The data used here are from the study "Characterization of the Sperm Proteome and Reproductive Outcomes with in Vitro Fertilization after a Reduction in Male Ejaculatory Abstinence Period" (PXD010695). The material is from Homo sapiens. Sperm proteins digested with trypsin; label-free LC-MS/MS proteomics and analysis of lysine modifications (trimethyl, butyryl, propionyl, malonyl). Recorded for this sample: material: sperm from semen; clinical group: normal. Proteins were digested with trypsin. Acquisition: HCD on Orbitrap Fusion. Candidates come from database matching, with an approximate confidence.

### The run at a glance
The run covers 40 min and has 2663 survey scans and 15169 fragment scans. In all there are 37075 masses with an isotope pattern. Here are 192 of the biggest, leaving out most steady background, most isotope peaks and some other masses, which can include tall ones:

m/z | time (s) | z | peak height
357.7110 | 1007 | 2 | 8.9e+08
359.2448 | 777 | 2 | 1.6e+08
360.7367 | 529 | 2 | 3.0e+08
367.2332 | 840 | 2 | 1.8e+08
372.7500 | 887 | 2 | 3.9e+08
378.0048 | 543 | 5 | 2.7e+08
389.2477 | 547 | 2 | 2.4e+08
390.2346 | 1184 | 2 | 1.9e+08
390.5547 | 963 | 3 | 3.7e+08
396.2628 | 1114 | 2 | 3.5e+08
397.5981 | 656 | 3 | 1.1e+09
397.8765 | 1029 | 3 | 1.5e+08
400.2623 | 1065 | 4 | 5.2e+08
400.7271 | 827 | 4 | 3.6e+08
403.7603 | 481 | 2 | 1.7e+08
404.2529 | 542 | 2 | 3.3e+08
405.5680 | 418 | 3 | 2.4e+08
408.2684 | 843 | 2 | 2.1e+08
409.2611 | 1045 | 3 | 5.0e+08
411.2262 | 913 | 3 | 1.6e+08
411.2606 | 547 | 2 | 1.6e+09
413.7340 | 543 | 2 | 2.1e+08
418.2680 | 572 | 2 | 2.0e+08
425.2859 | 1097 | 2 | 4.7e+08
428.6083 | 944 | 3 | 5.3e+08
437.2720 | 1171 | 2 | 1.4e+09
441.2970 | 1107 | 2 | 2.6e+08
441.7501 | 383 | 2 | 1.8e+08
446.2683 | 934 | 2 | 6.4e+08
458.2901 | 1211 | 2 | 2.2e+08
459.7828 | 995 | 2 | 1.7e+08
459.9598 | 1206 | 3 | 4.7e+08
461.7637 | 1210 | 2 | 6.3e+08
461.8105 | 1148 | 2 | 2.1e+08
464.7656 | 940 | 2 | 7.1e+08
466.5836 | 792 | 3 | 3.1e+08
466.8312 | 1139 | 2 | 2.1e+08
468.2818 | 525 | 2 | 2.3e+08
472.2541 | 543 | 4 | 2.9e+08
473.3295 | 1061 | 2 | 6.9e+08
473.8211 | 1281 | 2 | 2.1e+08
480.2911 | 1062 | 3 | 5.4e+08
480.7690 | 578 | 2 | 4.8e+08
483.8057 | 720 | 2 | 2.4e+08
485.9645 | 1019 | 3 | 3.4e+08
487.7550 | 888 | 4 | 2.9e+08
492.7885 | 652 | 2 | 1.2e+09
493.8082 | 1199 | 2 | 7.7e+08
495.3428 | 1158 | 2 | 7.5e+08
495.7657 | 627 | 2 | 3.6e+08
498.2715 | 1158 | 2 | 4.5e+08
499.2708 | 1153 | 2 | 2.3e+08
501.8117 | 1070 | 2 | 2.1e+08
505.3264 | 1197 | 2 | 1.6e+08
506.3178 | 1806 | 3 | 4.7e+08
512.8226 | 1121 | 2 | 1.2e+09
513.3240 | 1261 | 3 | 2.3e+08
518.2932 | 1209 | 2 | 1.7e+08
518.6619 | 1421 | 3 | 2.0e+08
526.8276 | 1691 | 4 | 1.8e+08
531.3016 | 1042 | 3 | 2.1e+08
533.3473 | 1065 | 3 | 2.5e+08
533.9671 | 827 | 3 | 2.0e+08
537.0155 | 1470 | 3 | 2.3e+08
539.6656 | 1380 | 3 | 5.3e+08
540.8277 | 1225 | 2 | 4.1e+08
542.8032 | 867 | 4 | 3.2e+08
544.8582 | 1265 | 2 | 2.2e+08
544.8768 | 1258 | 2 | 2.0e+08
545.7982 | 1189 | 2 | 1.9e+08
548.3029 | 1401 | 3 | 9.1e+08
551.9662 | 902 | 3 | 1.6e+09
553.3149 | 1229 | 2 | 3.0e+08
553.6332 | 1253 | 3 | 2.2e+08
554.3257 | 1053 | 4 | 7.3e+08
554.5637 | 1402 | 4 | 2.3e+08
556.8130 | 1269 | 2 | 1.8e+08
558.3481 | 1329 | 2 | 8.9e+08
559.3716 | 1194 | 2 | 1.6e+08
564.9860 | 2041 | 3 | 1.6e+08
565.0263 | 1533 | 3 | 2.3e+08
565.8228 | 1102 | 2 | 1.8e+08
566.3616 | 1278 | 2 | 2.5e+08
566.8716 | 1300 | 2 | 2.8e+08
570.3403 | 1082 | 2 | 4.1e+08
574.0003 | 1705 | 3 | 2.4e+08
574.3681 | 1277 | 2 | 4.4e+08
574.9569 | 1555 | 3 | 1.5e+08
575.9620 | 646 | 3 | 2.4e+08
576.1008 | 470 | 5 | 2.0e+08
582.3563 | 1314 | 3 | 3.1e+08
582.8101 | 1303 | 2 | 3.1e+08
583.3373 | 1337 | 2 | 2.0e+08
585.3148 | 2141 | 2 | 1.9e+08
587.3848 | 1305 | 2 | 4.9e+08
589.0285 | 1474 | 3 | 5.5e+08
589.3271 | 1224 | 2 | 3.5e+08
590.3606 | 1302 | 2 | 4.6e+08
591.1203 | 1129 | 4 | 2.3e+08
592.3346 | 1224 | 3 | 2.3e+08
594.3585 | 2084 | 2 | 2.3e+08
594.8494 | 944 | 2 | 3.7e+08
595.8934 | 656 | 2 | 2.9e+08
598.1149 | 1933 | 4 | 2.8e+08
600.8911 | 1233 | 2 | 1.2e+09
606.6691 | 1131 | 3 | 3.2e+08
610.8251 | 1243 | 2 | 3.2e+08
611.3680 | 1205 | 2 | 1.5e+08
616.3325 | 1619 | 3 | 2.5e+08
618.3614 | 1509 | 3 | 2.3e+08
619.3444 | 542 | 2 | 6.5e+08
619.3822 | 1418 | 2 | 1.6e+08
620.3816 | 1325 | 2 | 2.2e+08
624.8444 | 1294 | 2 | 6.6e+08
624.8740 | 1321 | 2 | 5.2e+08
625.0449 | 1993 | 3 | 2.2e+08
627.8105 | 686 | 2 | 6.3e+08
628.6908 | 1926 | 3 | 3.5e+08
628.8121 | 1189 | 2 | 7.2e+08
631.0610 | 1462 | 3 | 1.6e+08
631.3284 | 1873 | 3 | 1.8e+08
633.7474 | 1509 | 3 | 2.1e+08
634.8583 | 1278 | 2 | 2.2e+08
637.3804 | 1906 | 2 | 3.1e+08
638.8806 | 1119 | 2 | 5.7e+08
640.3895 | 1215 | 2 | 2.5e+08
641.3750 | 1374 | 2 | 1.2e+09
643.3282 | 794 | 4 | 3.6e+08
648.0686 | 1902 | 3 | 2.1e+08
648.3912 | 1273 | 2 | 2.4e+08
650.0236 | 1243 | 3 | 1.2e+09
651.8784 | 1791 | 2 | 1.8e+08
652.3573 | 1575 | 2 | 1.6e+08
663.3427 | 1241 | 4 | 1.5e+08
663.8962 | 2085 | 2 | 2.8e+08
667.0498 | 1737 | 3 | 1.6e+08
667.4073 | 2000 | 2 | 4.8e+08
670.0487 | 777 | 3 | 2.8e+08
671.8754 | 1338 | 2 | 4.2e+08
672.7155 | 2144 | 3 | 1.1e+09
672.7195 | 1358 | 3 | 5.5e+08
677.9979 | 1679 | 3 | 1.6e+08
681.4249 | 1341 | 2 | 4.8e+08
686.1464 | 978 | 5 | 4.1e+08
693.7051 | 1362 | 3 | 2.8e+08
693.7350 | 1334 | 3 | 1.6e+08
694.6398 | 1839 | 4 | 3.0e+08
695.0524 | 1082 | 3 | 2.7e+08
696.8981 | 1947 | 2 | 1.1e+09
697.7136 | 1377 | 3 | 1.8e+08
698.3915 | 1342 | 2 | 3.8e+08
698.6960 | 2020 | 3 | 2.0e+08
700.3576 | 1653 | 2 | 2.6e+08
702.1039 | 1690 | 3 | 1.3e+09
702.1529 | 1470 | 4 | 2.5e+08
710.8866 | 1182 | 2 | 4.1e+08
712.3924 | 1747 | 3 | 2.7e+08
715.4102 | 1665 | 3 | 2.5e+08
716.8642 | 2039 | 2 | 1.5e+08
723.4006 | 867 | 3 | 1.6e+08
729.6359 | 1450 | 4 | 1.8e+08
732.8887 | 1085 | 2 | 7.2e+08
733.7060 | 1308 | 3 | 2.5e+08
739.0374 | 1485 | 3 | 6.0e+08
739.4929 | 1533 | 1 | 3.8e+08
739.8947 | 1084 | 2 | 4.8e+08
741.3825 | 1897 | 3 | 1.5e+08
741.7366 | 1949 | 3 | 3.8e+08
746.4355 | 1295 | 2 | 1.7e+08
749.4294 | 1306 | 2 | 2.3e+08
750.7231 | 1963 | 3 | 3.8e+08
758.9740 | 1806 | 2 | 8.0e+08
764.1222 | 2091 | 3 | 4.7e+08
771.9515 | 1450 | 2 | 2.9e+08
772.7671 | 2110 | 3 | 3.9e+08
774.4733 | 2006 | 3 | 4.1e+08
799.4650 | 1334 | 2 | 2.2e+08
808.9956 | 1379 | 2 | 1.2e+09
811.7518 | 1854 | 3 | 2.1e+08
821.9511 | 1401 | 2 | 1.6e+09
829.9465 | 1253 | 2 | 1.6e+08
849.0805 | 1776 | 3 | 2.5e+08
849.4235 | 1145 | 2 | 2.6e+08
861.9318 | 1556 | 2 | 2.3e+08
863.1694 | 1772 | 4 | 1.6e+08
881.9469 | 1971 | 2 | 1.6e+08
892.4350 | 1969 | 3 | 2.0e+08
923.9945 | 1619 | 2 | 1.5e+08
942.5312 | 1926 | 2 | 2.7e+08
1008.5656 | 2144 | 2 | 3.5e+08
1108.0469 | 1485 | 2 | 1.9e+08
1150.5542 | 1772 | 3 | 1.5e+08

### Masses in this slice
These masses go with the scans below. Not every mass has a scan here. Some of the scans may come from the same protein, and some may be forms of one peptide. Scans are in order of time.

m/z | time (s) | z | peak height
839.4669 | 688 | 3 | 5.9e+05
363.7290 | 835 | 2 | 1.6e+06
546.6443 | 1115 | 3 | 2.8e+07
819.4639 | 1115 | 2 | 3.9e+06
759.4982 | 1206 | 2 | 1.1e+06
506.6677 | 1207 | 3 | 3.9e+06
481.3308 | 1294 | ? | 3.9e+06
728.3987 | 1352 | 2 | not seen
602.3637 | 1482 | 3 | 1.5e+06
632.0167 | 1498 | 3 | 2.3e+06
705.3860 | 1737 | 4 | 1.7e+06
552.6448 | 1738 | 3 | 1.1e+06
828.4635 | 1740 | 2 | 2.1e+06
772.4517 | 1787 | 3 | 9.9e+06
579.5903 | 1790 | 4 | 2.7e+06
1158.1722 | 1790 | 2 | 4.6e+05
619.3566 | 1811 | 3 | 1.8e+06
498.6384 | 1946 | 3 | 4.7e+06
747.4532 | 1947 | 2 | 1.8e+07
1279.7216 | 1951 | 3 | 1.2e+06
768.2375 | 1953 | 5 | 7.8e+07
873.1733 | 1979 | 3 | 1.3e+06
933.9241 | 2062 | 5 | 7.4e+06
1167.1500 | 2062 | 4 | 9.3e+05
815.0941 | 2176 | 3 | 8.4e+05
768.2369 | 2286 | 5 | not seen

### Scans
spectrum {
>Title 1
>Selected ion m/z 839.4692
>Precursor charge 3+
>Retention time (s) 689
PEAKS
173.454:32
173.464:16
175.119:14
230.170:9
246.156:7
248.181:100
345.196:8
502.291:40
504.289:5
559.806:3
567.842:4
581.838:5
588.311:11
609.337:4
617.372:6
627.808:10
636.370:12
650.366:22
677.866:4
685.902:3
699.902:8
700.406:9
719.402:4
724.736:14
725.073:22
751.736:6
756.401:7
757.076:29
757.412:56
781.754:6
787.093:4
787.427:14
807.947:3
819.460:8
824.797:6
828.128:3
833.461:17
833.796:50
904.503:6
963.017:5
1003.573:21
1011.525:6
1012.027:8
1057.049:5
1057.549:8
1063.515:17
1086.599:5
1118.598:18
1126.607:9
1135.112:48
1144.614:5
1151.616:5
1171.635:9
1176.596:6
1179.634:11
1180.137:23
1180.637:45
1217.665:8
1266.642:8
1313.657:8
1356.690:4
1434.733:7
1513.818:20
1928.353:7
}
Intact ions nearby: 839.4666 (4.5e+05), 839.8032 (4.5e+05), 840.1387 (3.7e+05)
Labelled peaks: none made
Rank 1: none found

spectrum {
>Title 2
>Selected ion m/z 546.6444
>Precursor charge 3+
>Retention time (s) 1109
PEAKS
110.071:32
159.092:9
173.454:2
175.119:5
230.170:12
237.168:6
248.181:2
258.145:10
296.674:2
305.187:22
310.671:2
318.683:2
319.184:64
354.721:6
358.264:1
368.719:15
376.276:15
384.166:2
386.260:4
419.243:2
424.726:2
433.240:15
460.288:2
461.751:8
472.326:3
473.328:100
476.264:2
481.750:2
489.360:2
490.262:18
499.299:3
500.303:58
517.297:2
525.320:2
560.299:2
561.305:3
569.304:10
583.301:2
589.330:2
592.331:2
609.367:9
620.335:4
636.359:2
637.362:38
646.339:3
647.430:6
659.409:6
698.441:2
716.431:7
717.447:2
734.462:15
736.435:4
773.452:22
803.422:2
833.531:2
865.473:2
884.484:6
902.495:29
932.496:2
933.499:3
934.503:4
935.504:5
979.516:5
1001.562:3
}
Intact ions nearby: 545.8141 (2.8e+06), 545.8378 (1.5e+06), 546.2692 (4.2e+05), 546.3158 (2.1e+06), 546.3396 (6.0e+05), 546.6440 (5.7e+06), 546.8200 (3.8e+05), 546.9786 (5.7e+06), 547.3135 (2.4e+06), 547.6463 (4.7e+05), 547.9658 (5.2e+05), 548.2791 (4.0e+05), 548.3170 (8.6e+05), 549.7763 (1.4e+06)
Labelled peaks: 110.071 [H immonium] | 159.092 [W immonium] | 230.170 [whole tag] | 237.168 [y2^2] | 310.671 [b4-NH3^2] | 319.184 [b4^2] | 358.264 [a2] | 368.719 [b5^2] | 376.276 [y1] | 386.260 [b2] | 424.726 [b6-NH3^2] | 433.240 [b6^2] | 461.751 [b7^2] | 473.328 [y2] | 481.750 [b8-NH3^2] | 490.262 [b8^2] | 500.303 [b3] | 561.305 [y8-NH3^2] | 583.301 [b9^2] | 609.367 [a4] | 620.335 [b4-NH3] | 637.362 [b4] | 659.409 [y3] | 716.431 [y4] | 736.435 [b5] | 773.452 [y5] | 865.473 [b6] | 884.484 [y6-H2O] | 902.495 [y6] | 979.516 [b8] | 1001.562 [y7]
Rank 1: [+229.1629]-GVNHVEGGWPK[+229.1629] [99%]

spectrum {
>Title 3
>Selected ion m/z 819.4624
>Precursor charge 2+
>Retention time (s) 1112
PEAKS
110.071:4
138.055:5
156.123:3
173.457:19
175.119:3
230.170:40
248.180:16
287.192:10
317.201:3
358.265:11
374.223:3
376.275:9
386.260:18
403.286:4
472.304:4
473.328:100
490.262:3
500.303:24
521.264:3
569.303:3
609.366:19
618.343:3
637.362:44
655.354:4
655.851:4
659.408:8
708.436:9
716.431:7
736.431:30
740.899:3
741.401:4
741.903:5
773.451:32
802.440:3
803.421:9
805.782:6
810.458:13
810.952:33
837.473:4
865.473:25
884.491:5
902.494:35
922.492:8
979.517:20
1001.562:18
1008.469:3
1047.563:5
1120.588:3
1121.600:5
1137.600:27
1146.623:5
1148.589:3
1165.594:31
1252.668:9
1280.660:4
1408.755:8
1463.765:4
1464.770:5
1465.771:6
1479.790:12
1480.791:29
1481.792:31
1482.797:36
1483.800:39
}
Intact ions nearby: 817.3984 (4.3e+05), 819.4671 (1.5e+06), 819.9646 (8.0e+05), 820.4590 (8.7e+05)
Same neutral mass as scan 2, in a different charge state and at about the same time. The peaks in common include scan 2's b8^2, y1, y2, y3, y4, y5, y6 and y7.
Labelled peaks: 110.071 [H immonium] | 230.170 [whole tag] | 287.192 [b1] | 358.265 [a2] | 376.275 [y1] | 386.260 [b2] | 472.304 [a3] | 473.328 [y2] | 490.262 [b8^2] | 500.303 [b3] | 609.366 [a4] | 637.362 [b4] | 659.408 [y3] | 708.436 [a5] | 716.431 [y4] | 736.431 [b5] | 773.451 [y5] | 810.458 [precursor-H2O^2] | 810.952 [precursor-NH3^2] | 837.473 [a6] | 865.473 [b6] | 884.491 [y6-H2O] | 902.494 [y6] | 922.492 [b7] | 979.517 [b8] | 1001.562 [y7] | 1121.600 [y8-NH3] | 1137.600 [a9] | 1165.594 [b9] | 1252.668 [y9]
Rank 1: [+229.1629]-GVNHVEGGWPK[+229.1629] [99%]

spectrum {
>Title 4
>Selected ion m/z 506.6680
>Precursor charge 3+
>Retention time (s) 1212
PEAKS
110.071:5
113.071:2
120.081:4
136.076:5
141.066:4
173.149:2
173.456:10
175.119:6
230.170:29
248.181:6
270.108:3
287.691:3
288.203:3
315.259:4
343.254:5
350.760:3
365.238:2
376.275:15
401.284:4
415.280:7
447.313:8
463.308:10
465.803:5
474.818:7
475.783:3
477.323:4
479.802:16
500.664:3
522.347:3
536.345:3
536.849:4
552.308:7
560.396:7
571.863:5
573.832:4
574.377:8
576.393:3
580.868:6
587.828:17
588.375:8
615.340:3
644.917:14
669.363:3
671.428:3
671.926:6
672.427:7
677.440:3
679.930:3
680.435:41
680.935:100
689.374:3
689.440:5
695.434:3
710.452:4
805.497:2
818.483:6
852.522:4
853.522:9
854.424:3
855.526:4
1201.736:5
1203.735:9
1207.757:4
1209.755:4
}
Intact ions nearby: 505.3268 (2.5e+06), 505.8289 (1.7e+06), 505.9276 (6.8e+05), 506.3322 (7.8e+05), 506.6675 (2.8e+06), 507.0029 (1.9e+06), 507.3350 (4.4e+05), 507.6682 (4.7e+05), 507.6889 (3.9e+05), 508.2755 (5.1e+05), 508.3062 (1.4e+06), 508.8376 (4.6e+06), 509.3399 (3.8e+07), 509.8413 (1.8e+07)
Labelled peaks: 230.170 [whole tag] | 315.259 [a1] | 343.254 [b1] | 350.760 [b2^2] | 376.275 [y1] | 415.280 [b3^2] | 447.313 [y2] | 479.802 [b4^2] | 500.664 [precursor-H2O^3] | 536.345 [b5^2] | 560.396 [y3] | 571.863 [b6^2] | 588.375 [y6^2] | 671.428 [y4-H2O] | 689.440 [y4] | 818.483 [y5]
Rank 1: [+229.1629]-LK[+229.1629]EELAK[+229.1629] [99%]

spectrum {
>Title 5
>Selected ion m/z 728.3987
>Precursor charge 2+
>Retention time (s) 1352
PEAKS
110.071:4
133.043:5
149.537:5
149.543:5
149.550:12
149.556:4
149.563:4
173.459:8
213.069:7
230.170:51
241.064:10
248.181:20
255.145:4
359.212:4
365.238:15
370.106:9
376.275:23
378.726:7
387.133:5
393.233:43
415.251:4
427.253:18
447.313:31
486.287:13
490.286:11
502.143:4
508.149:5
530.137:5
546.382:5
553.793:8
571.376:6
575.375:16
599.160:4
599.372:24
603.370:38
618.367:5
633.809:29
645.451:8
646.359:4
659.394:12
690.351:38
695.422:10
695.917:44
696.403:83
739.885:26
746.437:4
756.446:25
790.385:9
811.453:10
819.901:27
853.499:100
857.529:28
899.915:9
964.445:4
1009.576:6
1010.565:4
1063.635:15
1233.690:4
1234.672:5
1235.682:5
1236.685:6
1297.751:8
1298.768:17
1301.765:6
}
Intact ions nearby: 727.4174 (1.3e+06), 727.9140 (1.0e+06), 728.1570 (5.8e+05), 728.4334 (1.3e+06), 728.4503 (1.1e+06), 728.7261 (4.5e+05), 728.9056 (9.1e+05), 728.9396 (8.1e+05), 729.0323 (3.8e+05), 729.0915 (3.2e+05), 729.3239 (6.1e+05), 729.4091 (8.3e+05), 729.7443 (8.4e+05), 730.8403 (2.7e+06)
Labelled peaks: 230.170 [whole tag] | 359.212 [b1] | 376.275 [y1] | 618.367 [a4] | 646.359 [b4] | 696.403 [precursor-CH4SO^2] | 746.437 [y4-CH4SO] | 1010.565 [y6]
Rank 1: [+229.1629]-ESSIM[+15.9949]WTK[+229.1629] [90%]

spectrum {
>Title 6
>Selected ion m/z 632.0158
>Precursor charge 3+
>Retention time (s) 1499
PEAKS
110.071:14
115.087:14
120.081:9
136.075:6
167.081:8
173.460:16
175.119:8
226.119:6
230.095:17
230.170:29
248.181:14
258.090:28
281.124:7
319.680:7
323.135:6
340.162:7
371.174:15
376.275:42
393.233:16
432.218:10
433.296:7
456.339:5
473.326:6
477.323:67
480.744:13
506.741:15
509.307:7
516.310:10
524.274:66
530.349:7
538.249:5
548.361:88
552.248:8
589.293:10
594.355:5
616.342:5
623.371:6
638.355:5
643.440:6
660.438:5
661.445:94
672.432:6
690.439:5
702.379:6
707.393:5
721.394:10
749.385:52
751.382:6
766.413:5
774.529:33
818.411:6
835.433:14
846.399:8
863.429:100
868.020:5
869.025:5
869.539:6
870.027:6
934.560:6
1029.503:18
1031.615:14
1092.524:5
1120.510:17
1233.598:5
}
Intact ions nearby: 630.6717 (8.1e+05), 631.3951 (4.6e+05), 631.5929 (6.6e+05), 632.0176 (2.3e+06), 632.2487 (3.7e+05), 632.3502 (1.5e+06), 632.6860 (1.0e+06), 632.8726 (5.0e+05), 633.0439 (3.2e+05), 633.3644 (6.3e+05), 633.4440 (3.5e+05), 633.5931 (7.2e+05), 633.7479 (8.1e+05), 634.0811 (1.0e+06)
Labelled peaks: 136.075 [Y immonium] | 226.119 [internal-PQ] | 230.095 [internal-PC[+57.0215]-CO] | 230.170 [whole tag] | 258.090 [internal-PC[+57.0215]] | 340.162 [internal-PQN] | 371.174 [internal-PC[+57.0215]I] | 376.275 [y1] | 393.233 [b1] | 477.323 [y2] | 516.310 [y7^2] | 524.274 [b2] | 530.349 [y3-H2O] | 548.361 [y3] | 643.440 [y4-H2O] | 661.445 [y4] | 721.394 [a4] | 749.385 [b4] | 774.529 [y5] | 835.433 [a5] | 846.399 [b5-NH3] | 863.429 [b5] | 934.560 [y6] | 1031.615 [y7] | 1092.524 [a7] | 1120.510 [b7] | 1233.598 [b8]
Rank 1: [+229.1629]-YMPQNPC[+57.0215]IIATK[+229.1629] [99%]

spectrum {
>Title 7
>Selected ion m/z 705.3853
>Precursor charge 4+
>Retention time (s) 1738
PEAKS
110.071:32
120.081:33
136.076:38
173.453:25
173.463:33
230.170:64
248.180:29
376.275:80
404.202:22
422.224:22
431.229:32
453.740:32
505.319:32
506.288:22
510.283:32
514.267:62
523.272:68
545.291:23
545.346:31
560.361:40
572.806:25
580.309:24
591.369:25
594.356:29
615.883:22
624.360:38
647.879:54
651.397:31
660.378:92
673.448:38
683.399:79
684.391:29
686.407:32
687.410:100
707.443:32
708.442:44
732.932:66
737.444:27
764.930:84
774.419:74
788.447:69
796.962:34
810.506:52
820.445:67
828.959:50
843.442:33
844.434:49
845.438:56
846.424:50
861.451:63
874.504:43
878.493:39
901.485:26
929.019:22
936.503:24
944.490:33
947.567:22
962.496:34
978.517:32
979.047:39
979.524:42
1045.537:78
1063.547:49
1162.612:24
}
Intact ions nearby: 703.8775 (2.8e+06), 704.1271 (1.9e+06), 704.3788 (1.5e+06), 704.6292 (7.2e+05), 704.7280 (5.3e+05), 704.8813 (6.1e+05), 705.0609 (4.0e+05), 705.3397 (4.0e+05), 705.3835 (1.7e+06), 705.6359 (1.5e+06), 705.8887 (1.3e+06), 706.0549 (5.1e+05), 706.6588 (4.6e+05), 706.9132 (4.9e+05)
Labelled peaks: 110.071 [H immonium] | 136.076 [Y immonium] | 230.170 [whole tag] | 376.275 [y1] | 506.288 [y6^2] | 545.346 [b3] | 560.361 [y3-CH4SO] | 615.883 [y9-CH4SO^2] | 624.360 [y3] | 647.879 [y9^2] | 651.397 [y10-CH4SO^2] | 660.378 [b4] | 673.448 [y4-CH4SO] | 683.399 [y10^2] | 732.932 [y11-CH4SO^2] | 737.444 [y4] | 764.930 [y11^2] | 774.419 [b5] | 796.962 [y12-CH4SO^2] | 810.506 [y5-CH4SO] | 820.445 [y12-NH3^2] | 828.959 [y12^2] | 843.442 [b6-H2O] | 861.451 [b6] | 874.504 [y5] | 878.493 [y13^2] | 929.019 [y14^2] | 944.490 [b7-H2O] | 947.567 [y6-CH4SO] | 962.496 [b7] | 1045.537 [b8-H2O] | 1063.547 [b8] | 1162.612 [b9]
Rank 1: [+229.1629]-TTLDNSTTVQYAGLLHHLTM[+15.9949]K[+229.1629] [99%]

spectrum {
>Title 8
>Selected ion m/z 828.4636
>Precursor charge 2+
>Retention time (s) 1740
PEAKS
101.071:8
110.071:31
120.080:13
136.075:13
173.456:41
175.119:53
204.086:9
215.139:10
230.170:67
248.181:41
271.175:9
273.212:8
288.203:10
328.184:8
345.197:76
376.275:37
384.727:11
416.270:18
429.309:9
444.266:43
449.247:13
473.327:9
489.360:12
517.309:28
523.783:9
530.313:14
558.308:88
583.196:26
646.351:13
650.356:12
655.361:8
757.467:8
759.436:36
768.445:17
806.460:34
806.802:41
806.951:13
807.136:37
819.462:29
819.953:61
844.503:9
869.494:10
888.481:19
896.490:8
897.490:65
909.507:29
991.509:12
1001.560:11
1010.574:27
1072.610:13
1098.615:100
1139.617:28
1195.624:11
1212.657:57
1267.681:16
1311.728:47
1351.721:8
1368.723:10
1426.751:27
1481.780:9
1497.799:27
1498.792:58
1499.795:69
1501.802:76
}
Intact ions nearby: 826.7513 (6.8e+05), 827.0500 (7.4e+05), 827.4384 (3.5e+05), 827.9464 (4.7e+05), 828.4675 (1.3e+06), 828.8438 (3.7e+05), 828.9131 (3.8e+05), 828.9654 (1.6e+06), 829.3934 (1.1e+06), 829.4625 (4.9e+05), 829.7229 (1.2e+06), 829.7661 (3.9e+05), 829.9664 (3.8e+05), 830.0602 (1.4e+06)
Labelled peaks: 101.071 [Q immonium] | 175.119 [y1] | 215.139 [internal-TI] | 230.170 [whole tag] | 271.175 [y2-NH3] | 288.203 [y2] | 345.197 [b1] | 416.270 [a2] | 444.266 [b2] | 517.309 [y4] | 530.313 [a3] | 558.308 [b3] | 646.351 [y5] | 655.361 [b4] | 759.436 [y6] | 768.445 [b5] | 819.462 [precursor-H2O^2] | 819.953 [precursor-NH3^2] | 869.494 [a6] | 888.481 [y7] | 897.490 [b6] | 1001.560 [y8] | 1010.574 [b7] | 1098.615 [y9] | 1139.617 [b8] | 1195.624 [y10-NH3] | 1212.657 [y10] | 1267.681 [b9] | 1311.728 [y11] | 1368.723 [b10]
Rank 1: [+229.1629]-DVNPLELEQTIR [99%]

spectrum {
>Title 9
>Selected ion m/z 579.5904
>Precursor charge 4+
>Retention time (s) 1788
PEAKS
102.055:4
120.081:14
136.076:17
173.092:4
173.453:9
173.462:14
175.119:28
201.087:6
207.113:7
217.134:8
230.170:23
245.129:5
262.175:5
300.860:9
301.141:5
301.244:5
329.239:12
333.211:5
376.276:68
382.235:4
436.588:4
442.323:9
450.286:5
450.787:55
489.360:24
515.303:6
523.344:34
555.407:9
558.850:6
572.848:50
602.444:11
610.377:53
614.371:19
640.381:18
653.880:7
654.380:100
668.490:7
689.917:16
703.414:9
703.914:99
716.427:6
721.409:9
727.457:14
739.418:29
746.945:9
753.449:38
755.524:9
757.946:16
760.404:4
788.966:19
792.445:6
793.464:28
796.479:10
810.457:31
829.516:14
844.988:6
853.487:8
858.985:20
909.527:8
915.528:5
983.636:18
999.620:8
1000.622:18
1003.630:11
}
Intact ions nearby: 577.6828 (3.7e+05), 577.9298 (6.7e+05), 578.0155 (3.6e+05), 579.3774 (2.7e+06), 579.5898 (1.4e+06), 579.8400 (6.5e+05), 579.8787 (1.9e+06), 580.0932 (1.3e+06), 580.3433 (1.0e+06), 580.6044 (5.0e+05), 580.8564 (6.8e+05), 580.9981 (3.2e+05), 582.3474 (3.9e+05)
Labelled peaks: 102.055 [E immonium] | 120.081 [F immonium] | 136.076 [Y immonium] | 173.092 [internal-AE-CO] | 201.087 [internal-AE] | 217.134 [internal-PF-CO] | 230.170 [whole tag] | 245.129 [internal-PF] | 262.175 [y2^2] | 376.276 [y1] | 450.787 [b4^2] | 523.344 [y2] | 572.848 [b6^2] | 610.377 [y3] | 654.380 [b7^2] | 703.914 [b8^2] | 716.427 [internal-NK[+229.1629]PF] | 721.409 [y4-H2O] | 739.418 [y4] | 753.449 [b9^2] | 788.966 [b10^2] | 792.445 [y5-H2O] | 810.457 [y5] | 853.487 [b11^2] | 909.527 [y6]
Rank 1: [+229.1629]-AQNK[+229.1629]PFYVVAESFK[+229.1629] [99%]

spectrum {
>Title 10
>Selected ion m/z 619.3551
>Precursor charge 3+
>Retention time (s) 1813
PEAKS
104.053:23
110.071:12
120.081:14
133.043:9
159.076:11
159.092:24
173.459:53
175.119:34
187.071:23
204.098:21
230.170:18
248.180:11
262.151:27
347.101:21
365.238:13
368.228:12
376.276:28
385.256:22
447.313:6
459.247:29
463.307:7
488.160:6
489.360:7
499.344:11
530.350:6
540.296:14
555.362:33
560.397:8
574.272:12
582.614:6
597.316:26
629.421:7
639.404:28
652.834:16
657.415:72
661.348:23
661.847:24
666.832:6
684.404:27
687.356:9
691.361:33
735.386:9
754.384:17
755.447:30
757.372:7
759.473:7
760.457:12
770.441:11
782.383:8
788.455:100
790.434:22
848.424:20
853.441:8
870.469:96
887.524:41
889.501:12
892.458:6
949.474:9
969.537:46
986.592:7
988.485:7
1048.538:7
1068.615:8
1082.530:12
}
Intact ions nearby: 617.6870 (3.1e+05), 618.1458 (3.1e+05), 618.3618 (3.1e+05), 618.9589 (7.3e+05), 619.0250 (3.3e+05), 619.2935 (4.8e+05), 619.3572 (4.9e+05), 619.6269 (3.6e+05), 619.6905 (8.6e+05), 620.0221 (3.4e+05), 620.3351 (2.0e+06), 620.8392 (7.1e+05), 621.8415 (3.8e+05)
Labelled peaks: 104.053 [M immonium] | 159.076 [internal-GT] | 175.119 [y1] | 187.071 [internal-N[+0.9840]A] | 230.170 [whole tag] | 368.228 [y3-NH3] | 385.256 [y3] | 499.344 [b3] | 555.362 [y5] | 629.421 [a5] | 639.404 [b5-H2O] | 657.415 [b5] | 684.404 [y6] | 755.447 [y7] | 760.457 [a6] | 770.441 [b6-H2O] | 788.455 [b6] | 853.441 [y8-NH3] | 870.469 [y8] | 887.524 [b7] | 969.537 [y9] | 986.592 [b8] | 1068.615 [y10]
Rank 1: [+229.1629]-GVIGTMVVN[+0.9840]AEGIPIR [99%]

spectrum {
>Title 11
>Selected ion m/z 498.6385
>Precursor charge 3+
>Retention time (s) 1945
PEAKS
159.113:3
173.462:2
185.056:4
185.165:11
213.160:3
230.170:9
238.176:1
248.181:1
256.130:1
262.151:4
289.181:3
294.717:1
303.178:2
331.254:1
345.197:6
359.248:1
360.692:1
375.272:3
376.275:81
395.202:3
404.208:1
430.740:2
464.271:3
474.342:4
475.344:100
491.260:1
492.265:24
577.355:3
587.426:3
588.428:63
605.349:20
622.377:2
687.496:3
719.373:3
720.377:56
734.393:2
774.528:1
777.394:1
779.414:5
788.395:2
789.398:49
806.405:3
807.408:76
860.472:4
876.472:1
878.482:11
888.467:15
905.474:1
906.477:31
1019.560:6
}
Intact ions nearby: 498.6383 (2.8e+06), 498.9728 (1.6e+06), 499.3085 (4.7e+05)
Labelled peaks: 185.165 [internal-VL-CO] | 213.160 [internal-VL] | 230.170 [whole tag] | 238.176 [y2^2] | 294.717 [y3^2] | 345.197 [b1] | 359.248 [y1-NH3] | 376.275 [y1] | 464.271 [a2] | 475.344 [y2] | 492.265 [b2] | 577.355 [a3] | 588.428 [y3] | 605.349 [b3] | 687.496 [y4] | 720.377 [b4] | 774.528 [y5] | 779.414 [a5] | 789.398 [b5-H2O] | 807.408 [b5] | 878.482 [a6] | 888.467 [b6-H2O] | 906.477 [b6] | 1019.560 [b7]
Rank 1: [+229.1629]-DFIDSVLVK[+229.1629] [99%]

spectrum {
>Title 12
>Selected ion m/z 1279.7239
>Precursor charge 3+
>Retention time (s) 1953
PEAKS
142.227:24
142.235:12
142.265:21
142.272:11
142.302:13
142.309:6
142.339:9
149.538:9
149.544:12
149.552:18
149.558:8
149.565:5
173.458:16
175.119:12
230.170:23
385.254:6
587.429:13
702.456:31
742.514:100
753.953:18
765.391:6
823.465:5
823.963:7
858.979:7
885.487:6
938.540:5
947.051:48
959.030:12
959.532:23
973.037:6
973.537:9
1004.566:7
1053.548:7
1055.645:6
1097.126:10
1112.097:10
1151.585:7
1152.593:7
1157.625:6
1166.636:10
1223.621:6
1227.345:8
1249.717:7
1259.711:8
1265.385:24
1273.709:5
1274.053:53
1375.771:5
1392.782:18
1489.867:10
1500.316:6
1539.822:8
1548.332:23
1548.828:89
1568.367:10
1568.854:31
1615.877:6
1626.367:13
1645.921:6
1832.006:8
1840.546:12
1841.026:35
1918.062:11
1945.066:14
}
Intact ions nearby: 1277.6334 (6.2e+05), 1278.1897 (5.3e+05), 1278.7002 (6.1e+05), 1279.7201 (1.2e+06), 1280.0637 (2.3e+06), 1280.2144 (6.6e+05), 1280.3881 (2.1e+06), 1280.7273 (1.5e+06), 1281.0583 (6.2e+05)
Labelled peaks: 175.119 [y1] | 230.170 [whole tag] | 385.254 [y3] | 587.429 [b1] | 702.456 [b2] | 742.514 [y4] | 753.953 [y11^2] | 823.465 [b12^2] | 823.963 [b12^2+i] | 858.979 [b13^2] | 938.540 [y14-NH3^2] | 947.051 [y14^2] | 973.037 [b15^2] | 973.537 [b15^2+i] | 1004.566 [y15^2] | 1055.645 [y7] | 1157.625 [b18-NH3^2] | 1273.709 [precursor-H2O^3] | 1274.053 [precursor-NH3^3] | 1489.867 [y11-NH3] | 1548.332 [b25^2] | 1568.367 [y27^2] | 1645.921 [b12] | 1945.066 [b15]
Rank 1: [+229.1629]-K[+229.1629]DGNASGTTLLEALDC[+57.0215]ILPPTRPTDK[+229.1629]PLR [90%]

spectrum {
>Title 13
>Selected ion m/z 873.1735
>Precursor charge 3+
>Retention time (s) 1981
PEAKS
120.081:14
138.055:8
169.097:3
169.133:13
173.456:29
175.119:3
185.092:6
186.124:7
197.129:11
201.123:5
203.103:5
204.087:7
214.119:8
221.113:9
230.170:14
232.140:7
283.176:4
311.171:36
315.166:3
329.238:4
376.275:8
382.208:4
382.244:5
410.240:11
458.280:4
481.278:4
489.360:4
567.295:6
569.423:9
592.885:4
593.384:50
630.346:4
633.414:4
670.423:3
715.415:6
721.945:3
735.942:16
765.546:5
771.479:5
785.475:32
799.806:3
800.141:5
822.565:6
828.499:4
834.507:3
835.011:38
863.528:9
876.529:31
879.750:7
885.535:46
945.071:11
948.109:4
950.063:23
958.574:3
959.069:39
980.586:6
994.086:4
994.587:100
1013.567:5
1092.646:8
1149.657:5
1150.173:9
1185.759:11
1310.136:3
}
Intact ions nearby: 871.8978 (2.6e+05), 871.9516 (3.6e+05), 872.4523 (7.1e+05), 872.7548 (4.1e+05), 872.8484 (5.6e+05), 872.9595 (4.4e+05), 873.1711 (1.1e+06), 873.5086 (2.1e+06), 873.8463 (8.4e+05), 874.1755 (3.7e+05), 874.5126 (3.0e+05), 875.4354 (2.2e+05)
Labelled peaks: 120.081 [F immonium] | 169.097 [internal-AP] | 169.133 [internal-PV-CO] | 186.124 [internal-VN-CO] | 197.129 [internal-PV] | 201.123 [internal-VT] | 203.103 [y2-H2O] | 214.119 [internal-VN] | 221.113 [y2] | 230.170 [whole tag] | 311.171 [internal-PVN] | 315.166 [internal-NVT] | 329.238 [b1] | 382.208 [internal-APVN] | 410.240 [internal-PVNV] | 458.280 [b2] | 593.384 [b7^2] | 630.346 [y6] | 670.423 [b9^2] | 715.415 [b5] | 735.942 [b10^2] | 785.475 [b11^2] | 828.499 [b6] | 835.011 [b12^2] | 876.529 [b13-H2O^2] | 885.535 [b13^2] | 950.063 [b14-H2O^2] | 959.069 [b14^2] | 994.587 [b15^2] | 1092.646 [b17^2] | 1149.657 [b18^2] | 1185.759 [b7]
Rank 1: [+229.1629]-VETGVLK[+229.1629]PGMVVTFAPVNVTT [99%]

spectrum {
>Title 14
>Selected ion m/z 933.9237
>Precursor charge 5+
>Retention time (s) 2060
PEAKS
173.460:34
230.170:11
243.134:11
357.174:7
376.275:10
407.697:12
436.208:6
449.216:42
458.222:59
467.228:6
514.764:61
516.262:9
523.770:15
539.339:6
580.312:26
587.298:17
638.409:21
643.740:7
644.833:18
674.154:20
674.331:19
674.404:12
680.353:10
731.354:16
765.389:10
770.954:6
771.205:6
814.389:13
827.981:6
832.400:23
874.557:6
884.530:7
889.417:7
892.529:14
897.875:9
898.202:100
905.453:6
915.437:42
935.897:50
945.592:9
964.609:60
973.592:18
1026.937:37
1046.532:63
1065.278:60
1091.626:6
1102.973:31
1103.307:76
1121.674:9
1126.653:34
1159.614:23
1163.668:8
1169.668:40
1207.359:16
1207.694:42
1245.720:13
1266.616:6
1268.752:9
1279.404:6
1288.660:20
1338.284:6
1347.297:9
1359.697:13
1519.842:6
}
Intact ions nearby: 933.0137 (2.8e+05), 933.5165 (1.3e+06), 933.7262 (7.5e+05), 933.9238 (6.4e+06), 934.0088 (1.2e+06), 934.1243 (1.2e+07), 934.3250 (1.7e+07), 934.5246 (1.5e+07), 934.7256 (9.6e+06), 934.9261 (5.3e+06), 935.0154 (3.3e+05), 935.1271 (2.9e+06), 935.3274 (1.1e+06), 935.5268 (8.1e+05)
Labelled peaks: 230.170 [whole tag] | 243.134 [internal-LE] | 376.275 [y1] | 516.262 [b3] | 539.339 [y2] | 587.298 [b4] | 638.409 [y3] | 674.331 [b5] | 731.354 [b6] | 814.389 [b7-H2O] | 832.400 [b7] | 898.202 [y19^3] | 915.437 [b8-H2O] | 935.897 [y20^3] | 964.609 [y12^2] | 973.592 [y21^3] | 1026.937 [y22^3] | 1046.532 [b9] | 1065.278 [y23^3] | 1091.626 [y7] | 1102.973 [y24^3] | 1103.307 [y24^3+i] | 1126.653 [y25^3] | 1159.614 [b10] | 1169.668 [y26^3] | 1207.359 [y27^3] | 1207.694 [y27^3+i] | 1288.660 [b11] | 1338.284 [y19-NH3^2] | 1359.697 [b12]
Rank 1: [+229.1629]-DGNASGTTLLEALDC[+57.0215]ILPPTRPTDK[+229.1629]PLRLPLQDVYK[+229.1629] [99%]

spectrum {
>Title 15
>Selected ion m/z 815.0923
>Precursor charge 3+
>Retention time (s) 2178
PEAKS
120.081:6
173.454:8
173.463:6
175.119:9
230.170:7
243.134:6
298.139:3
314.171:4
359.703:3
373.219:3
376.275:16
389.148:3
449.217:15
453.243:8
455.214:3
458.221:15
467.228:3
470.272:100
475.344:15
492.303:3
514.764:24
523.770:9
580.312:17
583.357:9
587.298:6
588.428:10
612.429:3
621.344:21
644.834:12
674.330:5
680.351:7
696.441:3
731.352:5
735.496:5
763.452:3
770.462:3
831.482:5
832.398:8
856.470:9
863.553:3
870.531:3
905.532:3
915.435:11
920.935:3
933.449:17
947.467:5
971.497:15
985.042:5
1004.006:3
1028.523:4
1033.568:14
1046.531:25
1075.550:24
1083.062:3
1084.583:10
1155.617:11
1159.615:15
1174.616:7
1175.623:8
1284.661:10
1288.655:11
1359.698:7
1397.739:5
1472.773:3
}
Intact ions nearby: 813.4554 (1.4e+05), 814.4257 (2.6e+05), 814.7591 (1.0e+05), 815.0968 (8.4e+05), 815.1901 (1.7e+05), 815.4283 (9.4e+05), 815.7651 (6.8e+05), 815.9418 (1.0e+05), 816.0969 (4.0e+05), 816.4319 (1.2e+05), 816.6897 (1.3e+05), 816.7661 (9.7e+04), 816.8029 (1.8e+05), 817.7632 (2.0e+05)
Compared with scan 14, the neutral mass is about 2222.33 Da lighter. Recurring here: that scan's b4, b5, b6, b7, b9, b10, b11 and b12.
Labelled peaks: 175.119 [y1] | 230.170 [whole tag] | 243.134 [internal-LE] | 314.171 [internal-LEA] | 373.219 [y3] | 389.148 [internal-LDC[+57.0215]] | 453.243 [y4-NH3] | 470.272 [y4] | 583.357 [y5] | 587.298 [b4] | 674.330 [b5] | 696.441 [y6] | 731.352 [b6] | 832.398 [b7] | 856.470 [y7] | 915.435 [b8-H2O] | 933.449 [b8] | 971.497 [y8] | 1028.523 [b9-H2O] | 1046.531 [b9] | 1084.583 [y9] | 1155.617 [y10] | 1159.615 [b10] | 1284.661 [y11] | 1288.655 [b11] | 1359.698 [b12] | 1397.739 [y12] | 1472.773 [b13]
Rank 1: [+229.1629]-DGNASGTTLLEALDC[+57.0215]ILPPTR [99%]

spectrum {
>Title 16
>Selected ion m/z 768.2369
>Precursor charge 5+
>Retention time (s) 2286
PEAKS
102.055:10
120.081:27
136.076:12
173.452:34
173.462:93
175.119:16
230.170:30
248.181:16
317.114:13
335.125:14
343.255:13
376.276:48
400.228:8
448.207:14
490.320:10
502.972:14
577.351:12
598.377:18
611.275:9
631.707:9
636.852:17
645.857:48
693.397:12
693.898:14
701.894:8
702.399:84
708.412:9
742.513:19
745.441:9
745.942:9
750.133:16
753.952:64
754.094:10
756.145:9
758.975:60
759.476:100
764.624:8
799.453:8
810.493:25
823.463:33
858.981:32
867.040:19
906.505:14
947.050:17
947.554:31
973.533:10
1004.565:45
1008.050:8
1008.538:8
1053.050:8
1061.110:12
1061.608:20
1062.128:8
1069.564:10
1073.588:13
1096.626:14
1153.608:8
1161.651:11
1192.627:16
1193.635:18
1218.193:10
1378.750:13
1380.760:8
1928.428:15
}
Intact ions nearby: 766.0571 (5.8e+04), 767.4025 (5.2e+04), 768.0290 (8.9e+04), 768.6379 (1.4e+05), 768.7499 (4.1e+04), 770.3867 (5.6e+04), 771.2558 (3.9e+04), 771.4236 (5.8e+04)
The same neutral mass as scan 12, in a different charge state, but 6 min later. The peaks in common include scan 12's b12^2, b13^2, y1, y4, y11^2, y14^2 and y15^2.
Labelled peaks: 102.055 [E immonium] | 175.119 [y1] | 230.170 [whole tag] | 502.972 [y11^3] | 631.707 [y14^3] | 636.852 [b9-H2O^2] | 645.857 [b9^2] | 693.397 [b10-H2O^2] | 693.898 [b10-H2O^2+i] | 702.399 [b10^2] | 742.513 [y4] | 745.441 [y11-NH3^2] | 745.942 [y11-NH3^2+i] | 753.952 [y11^2] | 759.476 [b3] | 810.493 [y12^2] | 823.463 [b12^2] | 858.981 [b13^2] | 867.040 [y13^2] | 947.050 [y14^2] | 947.554 [y14^2+i] | 1004.565 [y15^2] | 1053.050 [b16^2] | 1061.110 [y16^2] | 1061.608 [y16^2+i] | 1096.626 [y17^2]
Rank 1: [+229.1629]-K[+229.1629]DGNASGTTLLEALDC[+57.0215]ILPPTRPTDK[+229.1629]PLR [90%]

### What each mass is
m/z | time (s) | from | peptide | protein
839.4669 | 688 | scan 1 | no label | -
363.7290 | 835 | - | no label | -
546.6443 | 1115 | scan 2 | [+229.1629]-GVNHVEGGWPK[+229.1629] | DNAI2
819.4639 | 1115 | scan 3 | [+229.1629]-GVNHVEGGWPK[+229.1629] | DNAI2
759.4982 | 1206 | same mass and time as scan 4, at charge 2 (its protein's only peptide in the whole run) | [+229.1629]-LK[+229.1629]EELAK[+229.1629] | RAB3IP (rests on one peptide)
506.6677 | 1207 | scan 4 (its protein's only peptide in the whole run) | [+229.1629]-LK[+229.1629]EELAK[+229.1629] | RAB3IP (rests on one peptide)
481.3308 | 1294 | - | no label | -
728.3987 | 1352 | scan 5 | [+229.1629]-ESSIM[+15.9949]WTK[+229.1629] | DNAI2
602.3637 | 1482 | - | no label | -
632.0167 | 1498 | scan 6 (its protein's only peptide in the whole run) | [+229.1629]-YMPQNPC[+57.0215]IIATK[+229.1629] | RBBP4 (rests on one peptide)
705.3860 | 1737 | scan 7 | [+229.1629]-TTLDNSTTVQYAGLLHHLTM[+15.9949]K[+229.1629] | DYNLRB2
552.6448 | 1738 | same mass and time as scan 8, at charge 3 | [+229.1629]-DVNPLELEQTIR | DNAI2
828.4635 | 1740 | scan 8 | [+229.1629]-DVNPLELEQTIR | DNAI2
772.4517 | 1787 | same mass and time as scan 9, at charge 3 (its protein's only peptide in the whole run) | [+229.1629]-AQNK[+229.1629]PFYVVAESFK[+229.1629] | EIF2B1 (rests on one peptide)
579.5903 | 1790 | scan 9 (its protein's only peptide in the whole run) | [+229.1629]-AQNK[+229.1629]PFYVVAESFK[+229.1629] | EIF2B1 (rests on one peptide)
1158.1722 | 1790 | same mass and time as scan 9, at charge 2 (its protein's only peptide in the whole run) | [+229.1629]-AQNK[+229.1629]PFYVVAESFK[+229.1629] | EIF2B1 (rests on one peptide)
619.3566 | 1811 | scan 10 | [+229.1629]-GVIGTMVVN[+0.9840]AEGIPIR | DYNLRB2
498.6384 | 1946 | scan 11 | [+229.1629]-DFIDSVLVK[+229.1629] | TOM1L2
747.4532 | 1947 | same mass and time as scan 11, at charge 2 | [+229.1629]-DFIDSVLVK[+229.1629] | TOM1L2
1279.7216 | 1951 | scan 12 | [+229.1629]-K[+229.1629]DGNASGTTLLEALDC[+57.0215]ILPPTRPTDK[+229.1629]PLR | EEF1A1 (or a close relative)
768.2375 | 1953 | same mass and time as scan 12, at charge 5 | [+229.1629]-K[+229.1629]DGNASGTTLLEALDC[+57.0215]ILPPTRPTDK[+229.1629]PLR | EEF1A1 (or a close relative)
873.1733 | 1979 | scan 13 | [+229.1629]-VETGVLK[+229.1629]PGMVVTFAPVNVTT | EEF1A1 (or a close relative)
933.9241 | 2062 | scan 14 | [+229.1629]-DGNASGTTLLEALDC[+57.0215]ILPPTRPTDK[+229.1629]PLRLPLQDVYK[+229.1629] | EEF1A1 (or a close relative)
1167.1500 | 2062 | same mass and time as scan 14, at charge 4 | [+229.1629]-DGNASGTTLLEALDC[+57.0215]ILPPTRPTDK[+229.1629]PLRLPLQDVYK[+229.1629] | EEF1A1 (or a close relative)
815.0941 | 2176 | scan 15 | [+229.1629]-DGNASGTTLLEALDC[+57.0215]ILPPTR | EEF1A1 (or a close relative)
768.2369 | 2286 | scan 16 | [+229.1629]-K[+229.1629]DGNASGTTLLEALDC[+57.0215]ILPPTRPTDK[+229.1629]PLR | EEF1A1 (or a close relative)

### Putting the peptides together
- Scans 2, 3, 5 and 8: 3 peptides of Dynein axonemal intermediate chain 2 (DNAI2, Q9GZS0). These scans cover residues 73-95 and 397-404 of its 605 residues.
- Scans 7 and 10: 2 peptides of Dynein light chain roadblock-type 2 (DYNLRB2, Q8TF09). These scans cover residues 16-52 of its 96 residues.
- Scans 12, 13, 14, 15 and 16: 4 peptides of Elongation factor 1-alpha 1 (EEF1A1, P68104). These scans cover residues 219-255 and 267-287 of its 462 residues. Each could also come from a close relative.